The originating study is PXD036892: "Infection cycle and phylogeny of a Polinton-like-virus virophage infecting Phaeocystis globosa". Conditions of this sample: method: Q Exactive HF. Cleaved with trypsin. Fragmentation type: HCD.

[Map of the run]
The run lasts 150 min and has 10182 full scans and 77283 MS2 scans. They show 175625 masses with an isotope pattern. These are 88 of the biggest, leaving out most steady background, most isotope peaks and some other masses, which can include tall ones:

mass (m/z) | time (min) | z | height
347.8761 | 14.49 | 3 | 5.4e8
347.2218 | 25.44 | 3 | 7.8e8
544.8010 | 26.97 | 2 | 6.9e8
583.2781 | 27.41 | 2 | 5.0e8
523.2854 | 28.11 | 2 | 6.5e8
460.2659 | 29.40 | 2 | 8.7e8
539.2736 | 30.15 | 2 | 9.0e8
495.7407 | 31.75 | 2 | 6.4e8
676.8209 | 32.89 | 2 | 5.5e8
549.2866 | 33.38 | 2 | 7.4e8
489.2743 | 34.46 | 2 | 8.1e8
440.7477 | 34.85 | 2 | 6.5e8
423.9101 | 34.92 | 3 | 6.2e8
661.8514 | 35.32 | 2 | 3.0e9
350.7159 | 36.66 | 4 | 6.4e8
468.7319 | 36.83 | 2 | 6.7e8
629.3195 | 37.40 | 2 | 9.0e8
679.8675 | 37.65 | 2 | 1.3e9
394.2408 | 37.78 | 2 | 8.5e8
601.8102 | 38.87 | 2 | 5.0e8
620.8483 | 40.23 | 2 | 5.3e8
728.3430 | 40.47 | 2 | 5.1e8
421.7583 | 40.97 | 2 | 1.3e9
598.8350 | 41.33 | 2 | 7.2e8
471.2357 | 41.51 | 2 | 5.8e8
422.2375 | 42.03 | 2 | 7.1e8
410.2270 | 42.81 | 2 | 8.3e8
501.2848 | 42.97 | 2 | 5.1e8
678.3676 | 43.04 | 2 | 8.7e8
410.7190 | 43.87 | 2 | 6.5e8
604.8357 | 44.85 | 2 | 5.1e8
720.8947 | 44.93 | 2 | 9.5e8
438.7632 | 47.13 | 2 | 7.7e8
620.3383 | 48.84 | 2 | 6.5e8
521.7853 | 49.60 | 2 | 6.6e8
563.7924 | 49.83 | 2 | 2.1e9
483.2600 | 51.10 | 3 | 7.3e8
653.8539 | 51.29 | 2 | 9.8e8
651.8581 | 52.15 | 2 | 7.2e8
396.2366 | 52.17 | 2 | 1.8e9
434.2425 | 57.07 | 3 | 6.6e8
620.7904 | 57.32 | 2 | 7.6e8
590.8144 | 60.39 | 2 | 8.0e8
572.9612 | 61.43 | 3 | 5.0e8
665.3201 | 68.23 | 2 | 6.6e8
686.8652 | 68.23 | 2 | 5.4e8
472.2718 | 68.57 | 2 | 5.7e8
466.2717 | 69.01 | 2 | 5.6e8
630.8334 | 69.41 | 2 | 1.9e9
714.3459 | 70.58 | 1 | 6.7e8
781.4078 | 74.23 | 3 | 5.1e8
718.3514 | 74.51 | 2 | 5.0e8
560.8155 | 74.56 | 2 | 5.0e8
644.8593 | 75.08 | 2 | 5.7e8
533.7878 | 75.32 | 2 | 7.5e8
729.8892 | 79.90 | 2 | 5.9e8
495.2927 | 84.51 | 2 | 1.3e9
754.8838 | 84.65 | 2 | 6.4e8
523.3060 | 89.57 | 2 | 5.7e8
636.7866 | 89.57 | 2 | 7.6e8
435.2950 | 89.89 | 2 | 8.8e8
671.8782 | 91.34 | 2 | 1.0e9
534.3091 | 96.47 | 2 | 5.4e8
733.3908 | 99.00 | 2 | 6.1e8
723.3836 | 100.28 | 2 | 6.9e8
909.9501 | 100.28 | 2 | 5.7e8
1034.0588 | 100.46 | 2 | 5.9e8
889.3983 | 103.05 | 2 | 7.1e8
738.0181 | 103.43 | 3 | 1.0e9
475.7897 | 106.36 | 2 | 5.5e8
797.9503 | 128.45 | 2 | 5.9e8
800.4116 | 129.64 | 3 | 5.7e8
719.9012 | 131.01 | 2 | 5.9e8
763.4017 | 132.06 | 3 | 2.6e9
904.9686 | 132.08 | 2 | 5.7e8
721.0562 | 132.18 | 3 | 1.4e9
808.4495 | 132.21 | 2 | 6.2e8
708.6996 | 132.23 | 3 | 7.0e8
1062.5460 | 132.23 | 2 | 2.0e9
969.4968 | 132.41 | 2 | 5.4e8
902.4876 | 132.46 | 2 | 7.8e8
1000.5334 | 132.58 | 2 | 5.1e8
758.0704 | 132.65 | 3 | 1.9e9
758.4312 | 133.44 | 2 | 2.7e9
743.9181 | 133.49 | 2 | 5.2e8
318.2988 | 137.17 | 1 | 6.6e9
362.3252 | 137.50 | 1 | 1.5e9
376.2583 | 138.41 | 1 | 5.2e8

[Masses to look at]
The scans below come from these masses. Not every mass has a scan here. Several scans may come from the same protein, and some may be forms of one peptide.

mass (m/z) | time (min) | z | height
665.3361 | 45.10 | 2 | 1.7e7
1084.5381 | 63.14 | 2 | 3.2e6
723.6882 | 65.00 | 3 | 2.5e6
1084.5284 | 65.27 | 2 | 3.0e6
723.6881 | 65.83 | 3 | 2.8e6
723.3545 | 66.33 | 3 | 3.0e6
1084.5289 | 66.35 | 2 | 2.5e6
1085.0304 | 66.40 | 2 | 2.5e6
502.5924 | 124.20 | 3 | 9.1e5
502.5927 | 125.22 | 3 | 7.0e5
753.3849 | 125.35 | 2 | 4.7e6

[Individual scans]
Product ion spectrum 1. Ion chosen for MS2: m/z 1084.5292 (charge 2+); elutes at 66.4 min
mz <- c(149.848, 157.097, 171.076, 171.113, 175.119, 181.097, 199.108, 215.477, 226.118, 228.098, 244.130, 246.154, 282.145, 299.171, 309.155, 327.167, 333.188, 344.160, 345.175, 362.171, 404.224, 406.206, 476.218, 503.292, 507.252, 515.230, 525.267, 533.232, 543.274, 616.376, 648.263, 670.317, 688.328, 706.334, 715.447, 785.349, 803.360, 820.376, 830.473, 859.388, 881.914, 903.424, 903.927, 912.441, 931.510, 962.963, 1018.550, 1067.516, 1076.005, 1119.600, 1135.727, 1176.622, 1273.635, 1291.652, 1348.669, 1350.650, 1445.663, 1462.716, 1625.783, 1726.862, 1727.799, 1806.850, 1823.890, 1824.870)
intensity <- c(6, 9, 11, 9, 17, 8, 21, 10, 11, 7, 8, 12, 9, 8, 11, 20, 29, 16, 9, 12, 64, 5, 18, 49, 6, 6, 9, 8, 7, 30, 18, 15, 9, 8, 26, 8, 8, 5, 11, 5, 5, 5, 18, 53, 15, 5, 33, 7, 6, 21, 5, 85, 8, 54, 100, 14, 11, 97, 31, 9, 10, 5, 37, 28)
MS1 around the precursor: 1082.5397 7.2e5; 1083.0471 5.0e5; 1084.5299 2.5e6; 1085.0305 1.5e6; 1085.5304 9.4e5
Putative peptide: VGSTPTYNGN(deam)GTSTDVIVASAR
Confidence: secure, 99%
Protein: 2-isopropylmalate synthase (PANT1444_LOCUS5133, A0A7S0E825, Phaeocystis antarctica)
Marked peaks:
| m/z | ion |
|---|---|
| 175.119 | y1 |
| 246.154 | y2 |
| 333.188 | y3 |
| 404.224 | y4 |
| 503.292 | y5 |
| 616.376 | y6 |
| 715.447 | y7 |
| 830.473 | y8 |
| 931.510 | y9 |
| 1018.550 | y10 |
| 1119.600 | y11 |
| 1176.622 | y12 |
| 1291.652 | y13 |
| 1348.669 | y14 |
| 1462.716 | y15 |
| 1625.783 | y16 |
| 1823.890 | y18 |
| 912.441 | y18^2 |
| 962.963 | y19^2 |
| 157.097 | b2 |
| 244.130 | b3 |
| 345.175 | b4 |
| 543.274 | b6 |
| 706.334 | b7 |
| 820.376 | b8 |
| 1273.635 | y13-H2O |
| 1806.850 | y18-NH3 |
| 903.927 | y18-NH3^2 |
| 226.118 | b3-H2O |
| 327.167 | b4-H2O |
| 525.267 | b6-H2O |
| 688.328 | b7-H2O |
| 803.360 | b8-NH3 |
| 859.388 | b9-H2O |
| 1076.005 | parent-NH3^2 |
| 171.113 | VA internal |
| 181.097 | TP-H2O internal |
| 199.108 | TP internal |
| 344.160 | PTY-H2O internal |
| 362.171 | PTY internal |
| 533.232 | PTYNG internal |
| 648.263 | PTYNGN(deam) internal |

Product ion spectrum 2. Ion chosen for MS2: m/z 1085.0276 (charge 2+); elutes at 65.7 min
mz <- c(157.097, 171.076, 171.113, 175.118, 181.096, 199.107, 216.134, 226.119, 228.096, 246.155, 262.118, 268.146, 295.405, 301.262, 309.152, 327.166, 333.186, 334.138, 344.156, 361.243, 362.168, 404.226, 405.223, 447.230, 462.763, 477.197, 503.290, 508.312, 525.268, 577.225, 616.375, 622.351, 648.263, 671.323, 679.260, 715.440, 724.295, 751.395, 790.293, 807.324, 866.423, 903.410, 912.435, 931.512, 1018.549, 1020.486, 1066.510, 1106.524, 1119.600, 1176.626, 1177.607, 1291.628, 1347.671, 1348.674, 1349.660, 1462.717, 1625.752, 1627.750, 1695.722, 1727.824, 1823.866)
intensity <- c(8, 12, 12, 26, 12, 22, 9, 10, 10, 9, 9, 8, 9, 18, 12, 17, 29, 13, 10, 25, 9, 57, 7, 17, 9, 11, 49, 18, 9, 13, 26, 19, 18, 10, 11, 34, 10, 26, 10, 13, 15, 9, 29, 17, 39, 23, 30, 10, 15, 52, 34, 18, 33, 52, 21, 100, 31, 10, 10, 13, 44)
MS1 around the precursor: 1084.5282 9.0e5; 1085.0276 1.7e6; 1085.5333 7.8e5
Putative peptide: VGSTPTYNGN(deam)GTSTDVIVASAR as its M+1 isotope
Confidence: probable, 85%
Protein: 2-isopropylmalate synthase (PANT1444_LOCUS5133, A0A7S0E825, Phaeocystis antarctica)
Marked peaks:
| m/z | ion |
|---|---|
| 175.118 | y1 |
| 246.155 | y2 |
| 333.186 | y3 |
| 404.226 | y4 |
| 503.290 | y5 |
| 616.375 | y6 |
| 715.440 | y7 |
| 931.512 | y9 |
| 1018.549 | y10 |
| 1119.600 | y11 |
| 1176.626 | y12 |
| 1291.628 | y13 |
| 1348.674 | y14 |
| 1462.717 | y15 |
| 1625.752 | y16 |
| 1823.866 | y18 |
| 912.435 | y18^2 |
| 157.097 | b2 |
| 226.119 | b3-H2O |
| 327.166 | b4-H2O |
| 525.268 | b6-H2O |
| 216.134 | a3 |
| 171.113 | VA internal |
| 181.096 | TP-H2O internal |
| 199.107 | TP internal |
| 344.156 | PTY-H2O internal |
| 362.168 | PTY internal |
| 648.263 | PTYNGN(deam) internal |

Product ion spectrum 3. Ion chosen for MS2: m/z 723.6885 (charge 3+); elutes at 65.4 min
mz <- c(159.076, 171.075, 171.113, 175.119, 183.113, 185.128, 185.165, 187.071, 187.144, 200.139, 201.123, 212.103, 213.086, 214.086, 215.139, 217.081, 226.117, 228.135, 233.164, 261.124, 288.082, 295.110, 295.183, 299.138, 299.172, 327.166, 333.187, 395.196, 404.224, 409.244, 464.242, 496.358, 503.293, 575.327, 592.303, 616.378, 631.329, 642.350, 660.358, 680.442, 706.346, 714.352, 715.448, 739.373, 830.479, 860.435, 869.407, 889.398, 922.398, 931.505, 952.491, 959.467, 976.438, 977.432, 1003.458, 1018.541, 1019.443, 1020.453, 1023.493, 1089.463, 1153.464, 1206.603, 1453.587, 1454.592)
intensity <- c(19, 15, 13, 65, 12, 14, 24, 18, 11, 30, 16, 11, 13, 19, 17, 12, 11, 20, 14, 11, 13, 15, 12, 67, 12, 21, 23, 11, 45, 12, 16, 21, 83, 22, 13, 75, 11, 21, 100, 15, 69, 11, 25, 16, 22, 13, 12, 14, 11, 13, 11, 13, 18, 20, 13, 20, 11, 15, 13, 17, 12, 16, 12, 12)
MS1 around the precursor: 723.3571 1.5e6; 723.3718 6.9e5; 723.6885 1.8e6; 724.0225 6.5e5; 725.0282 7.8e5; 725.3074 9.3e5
Putative peptide: VGSTPTYNGN(deam)GTSTDVIVASAR as its M+1 isotope
Confidence: uncertain, 45%
Could also be: VGSTPTYN(deam)GNGTSTDVIVASAR as its M+1 isotope [uncertain, 45%]
Protein: 2-isopropylmalate synthase (PANT1444_LOCUS5133, A0A7S0E825, Phaeocystis antarctica)
Marked peaks (first sequence):
| m/z | ion |
|---|---|
| 175.119 | y1 |
| 333.187 | y3 |
| 404.224 | y4 |
| 503.293 | y5 |
| 616.378 | y6 |
| 715.448 | y7 |
| 830.479 | y8 |
| 931.505 | y9 |
| 1018.541 | y10 |
| 706.346 | b7 |
| 1453.587 | b15 |
| 226.117 | b3-H2O |
| 327.166 | b4-H2O |
| 1454.592 | b15 M+1 |

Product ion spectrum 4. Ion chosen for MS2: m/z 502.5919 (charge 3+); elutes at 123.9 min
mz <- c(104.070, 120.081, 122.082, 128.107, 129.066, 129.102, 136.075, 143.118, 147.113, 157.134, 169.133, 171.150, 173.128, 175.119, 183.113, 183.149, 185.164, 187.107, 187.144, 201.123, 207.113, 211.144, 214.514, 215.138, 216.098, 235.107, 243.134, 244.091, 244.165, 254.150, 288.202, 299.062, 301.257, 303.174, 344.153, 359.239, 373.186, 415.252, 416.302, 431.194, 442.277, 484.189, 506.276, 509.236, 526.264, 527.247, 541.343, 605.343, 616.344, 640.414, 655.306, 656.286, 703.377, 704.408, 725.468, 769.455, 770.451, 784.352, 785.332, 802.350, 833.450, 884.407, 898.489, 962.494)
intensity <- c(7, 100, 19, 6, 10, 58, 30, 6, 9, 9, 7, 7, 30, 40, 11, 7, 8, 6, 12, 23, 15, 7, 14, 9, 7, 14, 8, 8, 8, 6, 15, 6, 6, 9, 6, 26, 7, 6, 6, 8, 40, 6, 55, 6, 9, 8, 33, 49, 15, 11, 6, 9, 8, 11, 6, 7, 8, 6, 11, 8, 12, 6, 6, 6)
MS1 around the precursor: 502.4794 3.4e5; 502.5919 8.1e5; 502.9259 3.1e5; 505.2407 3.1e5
Putative peptide: AGNTSLEEVVM(ox)ALR
Confidence: secure, 99%
Protein: 2-isopropylmalate synthase (PANT1444_LOCUS5133, A0A7S0E825, Phaeocystis antarctica)
Marked peaks:
| m/z | ion |
|---|---|
| 175.119 | y1 |
| 288.202 | y2 |
| 359.239 | y3 |
| 506.276 | y4 |
| 605.343 | y5 |
| 303.174 | y5^2 |
| 704.408 | y6 |
| 833.450 | y7 |
| 962.494 | y8 |
| 129.066 | b2 |
| 344.153 | b4 |
| 431.194 | b5 |
| 802.350 | b8 |
| 442.277 | y4-CH4SO |
| 541.343 | y5-CH4SO |
| 640.414 | y6-CH4SO |
| 769.455 | y7-CH4SO |
| 526.264 | b6-H2O |
| 527.247 | b6-NH3 |
| 655.306 | b7-H2O |
| 656.286 | b7-NH3 |
| 784.352 | b8-H2O |
| 785.332 | b8-NH3 |
| 884.407 | b9-NH3 |

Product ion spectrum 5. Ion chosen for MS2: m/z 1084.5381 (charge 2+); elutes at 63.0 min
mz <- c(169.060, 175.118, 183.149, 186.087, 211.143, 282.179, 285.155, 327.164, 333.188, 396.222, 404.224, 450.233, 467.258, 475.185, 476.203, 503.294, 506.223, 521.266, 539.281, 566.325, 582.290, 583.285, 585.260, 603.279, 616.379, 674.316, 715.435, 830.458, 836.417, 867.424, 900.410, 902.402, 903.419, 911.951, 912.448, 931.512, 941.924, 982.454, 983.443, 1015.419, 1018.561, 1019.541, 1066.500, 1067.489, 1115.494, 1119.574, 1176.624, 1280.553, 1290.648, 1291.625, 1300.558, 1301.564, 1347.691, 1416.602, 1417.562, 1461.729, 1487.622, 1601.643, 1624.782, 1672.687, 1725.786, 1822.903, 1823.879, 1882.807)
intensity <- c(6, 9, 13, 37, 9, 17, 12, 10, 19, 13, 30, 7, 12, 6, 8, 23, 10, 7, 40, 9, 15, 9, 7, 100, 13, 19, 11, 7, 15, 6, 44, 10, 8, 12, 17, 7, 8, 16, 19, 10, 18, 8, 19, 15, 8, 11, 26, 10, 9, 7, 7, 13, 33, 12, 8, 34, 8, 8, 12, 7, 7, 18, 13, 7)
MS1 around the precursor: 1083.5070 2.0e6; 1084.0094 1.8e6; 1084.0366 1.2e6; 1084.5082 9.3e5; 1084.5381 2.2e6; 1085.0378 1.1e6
Putative peptide: VGSTPTYNGNGTSTDVIVASAR as its M+1 isotope
Confidence: secure, 99%
Protein: 2-isopropylmalate synthase (PANT1444_LOCUS5133, A0A7S0E825, Phaeocystis antarctica)
Marked peaks:
| m/z | ion |
|---|---|
| 175.118 | y1 |
| 333.188 | y3 |
| 404.224 | y4 |
| 503.294 | y5 |
| 616.379 | y6 |
| 715.435 | y7 |
| 830.458 | y8 |
| 931.512 | y9 |
| 1018.561 | y10 |
| 1176.624 | y12 |
| 1290.648 | y13 |
| 1347.691 | y14 |
| 1461.729 | y15 |
| 1624.782 | y16 |
| 1822.903 | y18 |
| 911.951 | y18^2 |
| 903.419 | y18-NH3^2 |
| 327.164 | b4-H2O |
| 912.448 | y18^2 M+1 |

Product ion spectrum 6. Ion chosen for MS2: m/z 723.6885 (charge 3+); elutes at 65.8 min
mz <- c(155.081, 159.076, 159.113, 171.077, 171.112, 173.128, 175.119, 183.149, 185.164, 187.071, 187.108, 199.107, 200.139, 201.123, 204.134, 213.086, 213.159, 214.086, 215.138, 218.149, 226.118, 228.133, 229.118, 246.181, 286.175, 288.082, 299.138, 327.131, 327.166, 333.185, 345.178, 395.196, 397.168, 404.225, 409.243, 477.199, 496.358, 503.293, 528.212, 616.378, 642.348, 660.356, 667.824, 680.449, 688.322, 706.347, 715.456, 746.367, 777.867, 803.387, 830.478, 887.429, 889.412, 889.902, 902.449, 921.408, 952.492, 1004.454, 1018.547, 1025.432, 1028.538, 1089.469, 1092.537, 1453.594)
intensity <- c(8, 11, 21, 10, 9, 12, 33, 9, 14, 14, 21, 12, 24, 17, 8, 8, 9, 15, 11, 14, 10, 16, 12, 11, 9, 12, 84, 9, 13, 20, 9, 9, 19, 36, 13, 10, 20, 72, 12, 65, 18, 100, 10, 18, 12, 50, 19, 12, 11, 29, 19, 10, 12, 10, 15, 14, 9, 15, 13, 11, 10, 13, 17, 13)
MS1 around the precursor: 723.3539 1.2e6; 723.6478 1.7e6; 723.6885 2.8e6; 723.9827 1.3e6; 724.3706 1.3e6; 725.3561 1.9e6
Putative peptide: VGSTPTYNGN(deam)GTSTDVIVASAR as its M+1 isotope
Confidence: uncertain, 50%
Could also be: VGSTPTYN(deam)GNGTSTDVIVASAR as its M+1 isotope [uncertain, 40%]
Protein: 2-isopropylmalate synthase (PANT1444_LOCUS5133, A0A7S0E825, Phaeocystis antarctica)
Marked peaks (first sequence):
| m/z | ion |
|---|---|
| 175.119 | y1 |
| 333.185 | y3 |
| 404.225 | y4 |
| 503.293 | y5 |
| 616.378 | y6 |
| 715.456 | y7 |
| 830.478 | y8 |
| 1018.547 | y10 |
| 345.178 | b4 |
| 706.347 | b7 |
| 1453.594 | b15 |
| 226.118 | b3-H2O |
| 327.166 | b4-H2O |
| 688.322 | b7-H2O |

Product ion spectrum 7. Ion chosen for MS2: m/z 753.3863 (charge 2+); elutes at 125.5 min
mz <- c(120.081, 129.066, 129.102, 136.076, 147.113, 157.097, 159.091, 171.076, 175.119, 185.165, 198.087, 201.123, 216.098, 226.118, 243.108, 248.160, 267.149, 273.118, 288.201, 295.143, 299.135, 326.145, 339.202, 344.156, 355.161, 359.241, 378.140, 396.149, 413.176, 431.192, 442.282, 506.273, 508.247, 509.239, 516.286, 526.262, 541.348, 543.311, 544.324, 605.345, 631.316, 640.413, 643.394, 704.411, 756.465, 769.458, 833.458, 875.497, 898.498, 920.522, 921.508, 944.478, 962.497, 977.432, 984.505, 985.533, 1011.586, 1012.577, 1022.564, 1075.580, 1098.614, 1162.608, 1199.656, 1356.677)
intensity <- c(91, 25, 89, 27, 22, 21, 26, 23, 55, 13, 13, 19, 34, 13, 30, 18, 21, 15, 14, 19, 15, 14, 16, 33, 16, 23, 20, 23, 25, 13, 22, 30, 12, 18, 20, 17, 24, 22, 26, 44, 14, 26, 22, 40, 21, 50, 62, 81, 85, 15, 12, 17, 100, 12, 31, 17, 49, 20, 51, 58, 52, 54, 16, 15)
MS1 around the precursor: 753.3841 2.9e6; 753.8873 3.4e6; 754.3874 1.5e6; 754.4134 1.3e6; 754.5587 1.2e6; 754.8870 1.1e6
Same neutral mass as scan 4, in a different charge state, but 2 min later. The peaks in common include scan 4's y1, y2, y3, y4, y5, y6, y7 and y8.
Putative peptide: AGNTSLEEVVM(ox)ALR
Confidence: secure, 99%
Protein: 2-isopropylmalate synthase (PANT1444_LOCUS5133, A0A7S0E825, Phaeocystis antarctica)
Marked peaks:
| m/z | ion |
|---|---|
| 175.119 | y1 |
| 288.201 | y2 |
| 359.241 | y3 |
| 506.273 | y4 |
| 605.345 | y5 |
| 704.411 | y6 |
| 833.458 | y7 |
| 962.497 | y8 |
| 1075.580 | y9 |
| 1162.608 | y10 |
| 129.066 | b2 |
| 243.108 | b3 |
| 344.156 | b4 |
| 431.192 | b5 |
| 541.348 | y5-CH4SO |
| 640.413 | y6-CH4SO |
| 769.458 | y7-CH4SO |
| 898.498 | y8-CH4SO |
| 944.478 | y8-H2O |
| 1011.586 | y9-CH4SO |
| 1098.614 | y10-CH4SO |
| 1199.656 | y11-CH4SO |
| 326.145 | b4-H2O |
| 413.176 | b5-H2O |
| 526.262 | b6-H2O |
| 273.118 | GNT internal |

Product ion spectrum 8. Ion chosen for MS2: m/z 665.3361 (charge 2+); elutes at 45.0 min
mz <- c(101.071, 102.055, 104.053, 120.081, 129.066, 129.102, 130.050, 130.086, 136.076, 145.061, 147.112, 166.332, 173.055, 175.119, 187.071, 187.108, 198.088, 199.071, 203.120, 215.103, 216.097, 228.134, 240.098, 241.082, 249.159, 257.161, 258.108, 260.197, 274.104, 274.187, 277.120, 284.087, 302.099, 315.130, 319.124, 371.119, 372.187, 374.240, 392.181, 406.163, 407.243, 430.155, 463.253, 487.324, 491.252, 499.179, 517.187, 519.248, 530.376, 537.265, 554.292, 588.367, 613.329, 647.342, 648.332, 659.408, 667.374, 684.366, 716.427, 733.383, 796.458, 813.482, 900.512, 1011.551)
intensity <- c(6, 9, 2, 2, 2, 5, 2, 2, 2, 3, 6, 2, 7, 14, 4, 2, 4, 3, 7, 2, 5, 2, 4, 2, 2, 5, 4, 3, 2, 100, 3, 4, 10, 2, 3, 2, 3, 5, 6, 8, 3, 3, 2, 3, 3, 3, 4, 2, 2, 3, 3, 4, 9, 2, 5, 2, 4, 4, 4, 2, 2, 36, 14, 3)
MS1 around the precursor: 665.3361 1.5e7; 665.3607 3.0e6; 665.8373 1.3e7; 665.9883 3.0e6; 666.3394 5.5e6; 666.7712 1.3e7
Putative peptide: DGEQSPGATLNIK
Confidence: secure, 99%
Protein: 2-isopropylmalate synthase (PANT1444_LOCUS5133, A0A7S0E825, Phaeocystis antarctica)
Marked peaks:
| m/z | ion |
|---|---|
| 147.112 | y1 |
| 260.197 | y2 |
| 374.240 | y3 |
| 487.324 | y4 |
| 588.367 | y5 |
| 659.408 | y6 |
| 716.427 | y7 |
| 813.482 | y8 |
| 407.243 | y8^2 |
| 900.512 | y9 |
| 173.055 | b2 |
| 302.099 | b3 |
| 430.155 | b4 |
| 517.187 | b5 |
| 129.102 | y1-H2O |
| 130.086 | y1-NH3 |
| 796.458 | y8-NH3 |
| 1011.551 | y10-NH3 |
| 284.087 | b3-H2O |
| 499.179 | b5-H2O |
| 145.061 | a2 |
| 274.104 | a3 |
| 315.130 | GEQ internal |
| 554.292 | PGATLN internal |
| 101.071 | immonium Q |
| 102.055 | immonium E |

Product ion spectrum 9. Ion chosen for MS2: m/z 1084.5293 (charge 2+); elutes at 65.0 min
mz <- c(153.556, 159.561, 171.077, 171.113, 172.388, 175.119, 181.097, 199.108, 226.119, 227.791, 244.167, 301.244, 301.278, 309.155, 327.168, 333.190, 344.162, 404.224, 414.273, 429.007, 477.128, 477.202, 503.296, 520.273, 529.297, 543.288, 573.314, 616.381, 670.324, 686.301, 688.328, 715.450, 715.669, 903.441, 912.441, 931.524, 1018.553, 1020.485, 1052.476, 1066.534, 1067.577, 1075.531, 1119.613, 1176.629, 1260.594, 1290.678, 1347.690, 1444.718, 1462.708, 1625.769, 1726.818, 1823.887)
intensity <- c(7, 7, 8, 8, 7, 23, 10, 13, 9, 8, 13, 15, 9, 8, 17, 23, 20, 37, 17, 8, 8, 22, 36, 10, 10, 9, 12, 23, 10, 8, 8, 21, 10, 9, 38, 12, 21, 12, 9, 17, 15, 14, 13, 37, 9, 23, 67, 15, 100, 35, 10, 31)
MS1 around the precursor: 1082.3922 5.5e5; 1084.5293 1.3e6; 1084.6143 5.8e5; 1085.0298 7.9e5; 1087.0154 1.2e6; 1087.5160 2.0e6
The same precursor as scan 1. A modification may sit on another residue here, which would move the fragments between the two sites. Recurring here: that scan's y9, y10, y11, y12, y15, y16, y18 and y18^2.
Putative peptide: VGSTPTYN(deam)GNGTSTDVIVASAR
Confidence: secure, 99%
Protein: 2-isopropylmalate synthase (PANT1444_LOCUS5133, A0A7S0E825, Phaeocystis antarctica)
Marked peaks:
| m/z | ion |
|---|---|
| 175.119 | y1 |
| 333.190 | y3 |
| 404.224 | y4 |
| 503.296 | y5 |
| 616.381 | y6 |
| 715.450 | y7 |
| 931.524 | y9 |
| 1018.553 | y10 |
| 1119.613 | y11 |
| 1176.629 | y12 |
| 1290.678 | y13 |
| 1347.690 | y14 |
| 1462.708 | y15 |
| 1625.769 | y16 |
| 1726.818 | y17 |
| 1823.887 | y18 |
| 912.441 | y18^2 |
| 1444.718 | y15-H2O |
| 903.441 | y18-H2O^2 |
| 226.119 | b3-H2O |
| 327.168 | b4-H2O |
| 688.328 | b7-H2O |
| 1075.531 | parent-H2O^2 |
| 171.113 | VA internal |
| 181.097 | TP-H2O internal |
| 199.108 | TP internal |
| 477.202 | PTYN(deam) internal |

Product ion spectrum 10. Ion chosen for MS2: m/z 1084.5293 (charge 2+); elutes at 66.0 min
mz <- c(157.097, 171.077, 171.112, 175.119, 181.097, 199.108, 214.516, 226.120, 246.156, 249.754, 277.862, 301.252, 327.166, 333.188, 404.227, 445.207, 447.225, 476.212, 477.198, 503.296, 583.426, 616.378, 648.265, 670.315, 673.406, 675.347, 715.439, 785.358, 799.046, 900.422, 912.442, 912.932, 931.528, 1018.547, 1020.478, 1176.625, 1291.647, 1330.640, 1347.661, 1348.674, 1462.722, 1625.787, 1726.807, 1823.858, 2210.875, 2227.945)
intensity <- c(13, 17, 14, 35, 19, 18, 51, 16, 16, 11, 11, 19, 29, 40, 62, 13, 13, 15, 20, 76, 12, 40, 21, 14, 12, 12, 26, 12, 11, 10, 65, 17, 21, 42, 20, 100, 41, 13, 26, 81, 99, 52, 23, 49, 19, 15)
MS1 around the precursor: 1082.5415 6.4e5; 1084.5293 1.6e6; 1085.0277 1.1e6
The same precursor as scan 9. A modification may sit on another residue here, which would move the fragments between the two sites. Shared peaks include scan 9's y9, y10, y12, y15, y16, y17, y18 and y18^2.
Putative peptide: VGSTPTYNGN(deam)GTSTDVIVASAR
Confidence: secure, 99%
Protein: 2-isopropylmalate synthase (PANT1444_LOCUS5133, A0A7S0E825, Phaeocystis antarctica)
Marked peaks:
| m/z | ion |
|---|---|
| 175.119 | y1 |
| 246.156 | y2 |
| 333.188 | y3 |
| 404.227 | y4 |
| 503.296 | y5 |
| 616.378 | y6 |
| 715.439 | y7 |
| 931.528 | y9 |
| 1018.547 | y10 |
| 1176.625 | y12 |
| 1291.647 | y13 |
| 1348.674 | y14 |
| 1462.722 | y15 |
| 1625.787 | y16 |
| 1726.807 | y17 |
| 1823.858 | y18 |
| 912.442 | y18^2 |
| 157.097 | b2 |
| 1330.640 | y14-H2O |
| 226.120 | b3-H2O |
| 327.166 | b4-H2O |
| 171.112 | VA internal |
| 181.097 | TP-H2O internal |
| 199.108 | TP internal |
| 476.212 | PTYN internal |
| 648.265 | PTYNGN(deam) internal |

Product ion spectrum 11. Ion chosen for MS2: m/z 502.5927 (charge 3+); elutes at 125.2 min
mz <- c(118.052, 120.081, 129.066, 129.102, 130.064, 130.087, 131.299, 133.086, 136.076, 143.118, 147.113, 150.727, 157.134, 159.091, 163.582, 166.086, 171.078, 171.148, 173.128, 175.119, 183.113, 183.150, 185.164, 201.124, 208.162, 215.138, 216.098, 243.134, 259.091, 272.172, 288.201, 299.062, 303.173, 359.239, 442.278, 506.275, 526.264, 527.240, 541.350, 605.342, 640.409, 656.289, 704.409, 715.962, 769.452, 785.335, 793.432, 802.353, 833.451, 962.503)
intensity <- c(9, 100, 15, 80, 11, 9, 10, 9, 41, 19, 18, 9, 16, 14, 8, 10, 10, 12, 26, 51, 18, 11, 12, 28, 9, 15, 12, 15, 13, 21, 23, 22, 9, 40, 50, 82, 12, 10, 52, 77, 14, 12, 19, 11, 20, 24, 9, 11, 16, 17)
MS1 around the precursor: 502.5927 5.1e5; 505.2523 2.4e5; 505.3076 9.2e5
Same neutral mass as scan 7, at another charge and at about the same time. Shared peaks include scan 7's y1, y2, y3, y4, y5, y6, y7 and y8.
Putative peptide: AGNTSLEEVVM(ox)ALR
Confidence: secure, 99%
Protein: 2-isopropylmalate synthase (PANT1444_LOCUS5133, A0A7S0E825, Phaeocystis antarctica)
Marked peaks:
| m/z | ion |
|---|---|
| 175.119 | y1 |
| 288.201 | y2 |
| 359.239 | y3 |
| 506.275 | y4 |
| 605.342 | y5 |
| 303.173 | y5^2 |
| 704.409 | y6 |
| 833.451 | y7 |
| 962.503 | y8 |
| 129.066 | b2 |
| 802.353 | b8 |
| 442.278 | y4-CH4SO |
| 640.409 | y6-CH4SO |
| 769.452 | y7-CH4SO |
| 526.264 | b6-H2O |
| 527.240 | b6-NH3 |
| 656.289 | b7-NH3 |
| 785.335 | b8-NH3 |

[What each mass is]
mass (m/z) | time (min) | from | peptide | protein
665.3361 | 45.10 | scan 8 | DGEQSPGATLNIK | 2-isopropylmalate synthase (A0A7S0E825)
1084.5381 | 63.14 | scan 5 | VGSTPTYNGNGTSTDVIVASAR as its M+1 isotope | 2-isopropylmalate synthase (A0A7S0E825)
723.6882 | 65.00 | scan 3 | VGSTPTYNGN(deam)GTSTDVIVASAR as its M+1 isotope (uncertain) | 2-isopropylmalate synthase (A0A7S0E825)
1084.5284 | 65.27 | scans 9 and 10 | VGSTPTYN(deam)GNGTSTDVIVASAR | 2-isopropylmalate synthase (A0A7S0E825)
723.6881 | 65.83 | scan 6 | VGSTPTYNGN(deam)GTSTDVIVASAR as its M+1 isotope (uncertain) | 2-isopropylmalate synthase (A0A7S0E825)
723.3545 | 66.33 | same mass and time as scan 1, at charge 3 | VGSTPTYNGN(deam)GTSTDVIVASAR | 2-isopropylmalate synthase (A0A7S0E825)
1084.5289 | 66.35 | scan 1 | VGSTPTYNGN(deam)GTSTDVIVASAR | 2-isopropylmalate synthase (A0A7S0E825)
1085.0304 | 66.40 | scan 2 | VGSTPTYNGN(deam)GTSTDVIVASAR as its M+1 isotope | 2-isopropylmalate synthase (A0A7S0E825)
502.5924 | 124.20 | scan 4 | AGNTSLEEVVM(ox)ALR | 2-isopropylmalate synthase (A0A7S0E825)
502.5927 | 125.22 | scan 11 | AGNTSLEEVVM(ox)ALR | 2-isopropylmalate synthase (A0A7S0E825)
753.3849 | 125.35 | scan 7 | AGNTSLEEVVM(ox)ALR | 2-isopropylmalate synthase (A0A7S0E825)

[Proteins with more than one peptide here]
- Scans 1, 2, 3, 4, 5, 6, 7, 8, 9, 10 and 11: 3 peptides of 2-isopropylmalate synthase (PANT1444_LOCUS5133, A0A7S0E825, Phaeocystis antarctica). These scans cover residues 57-69, 289-302 and 570-591 of its 612 residues.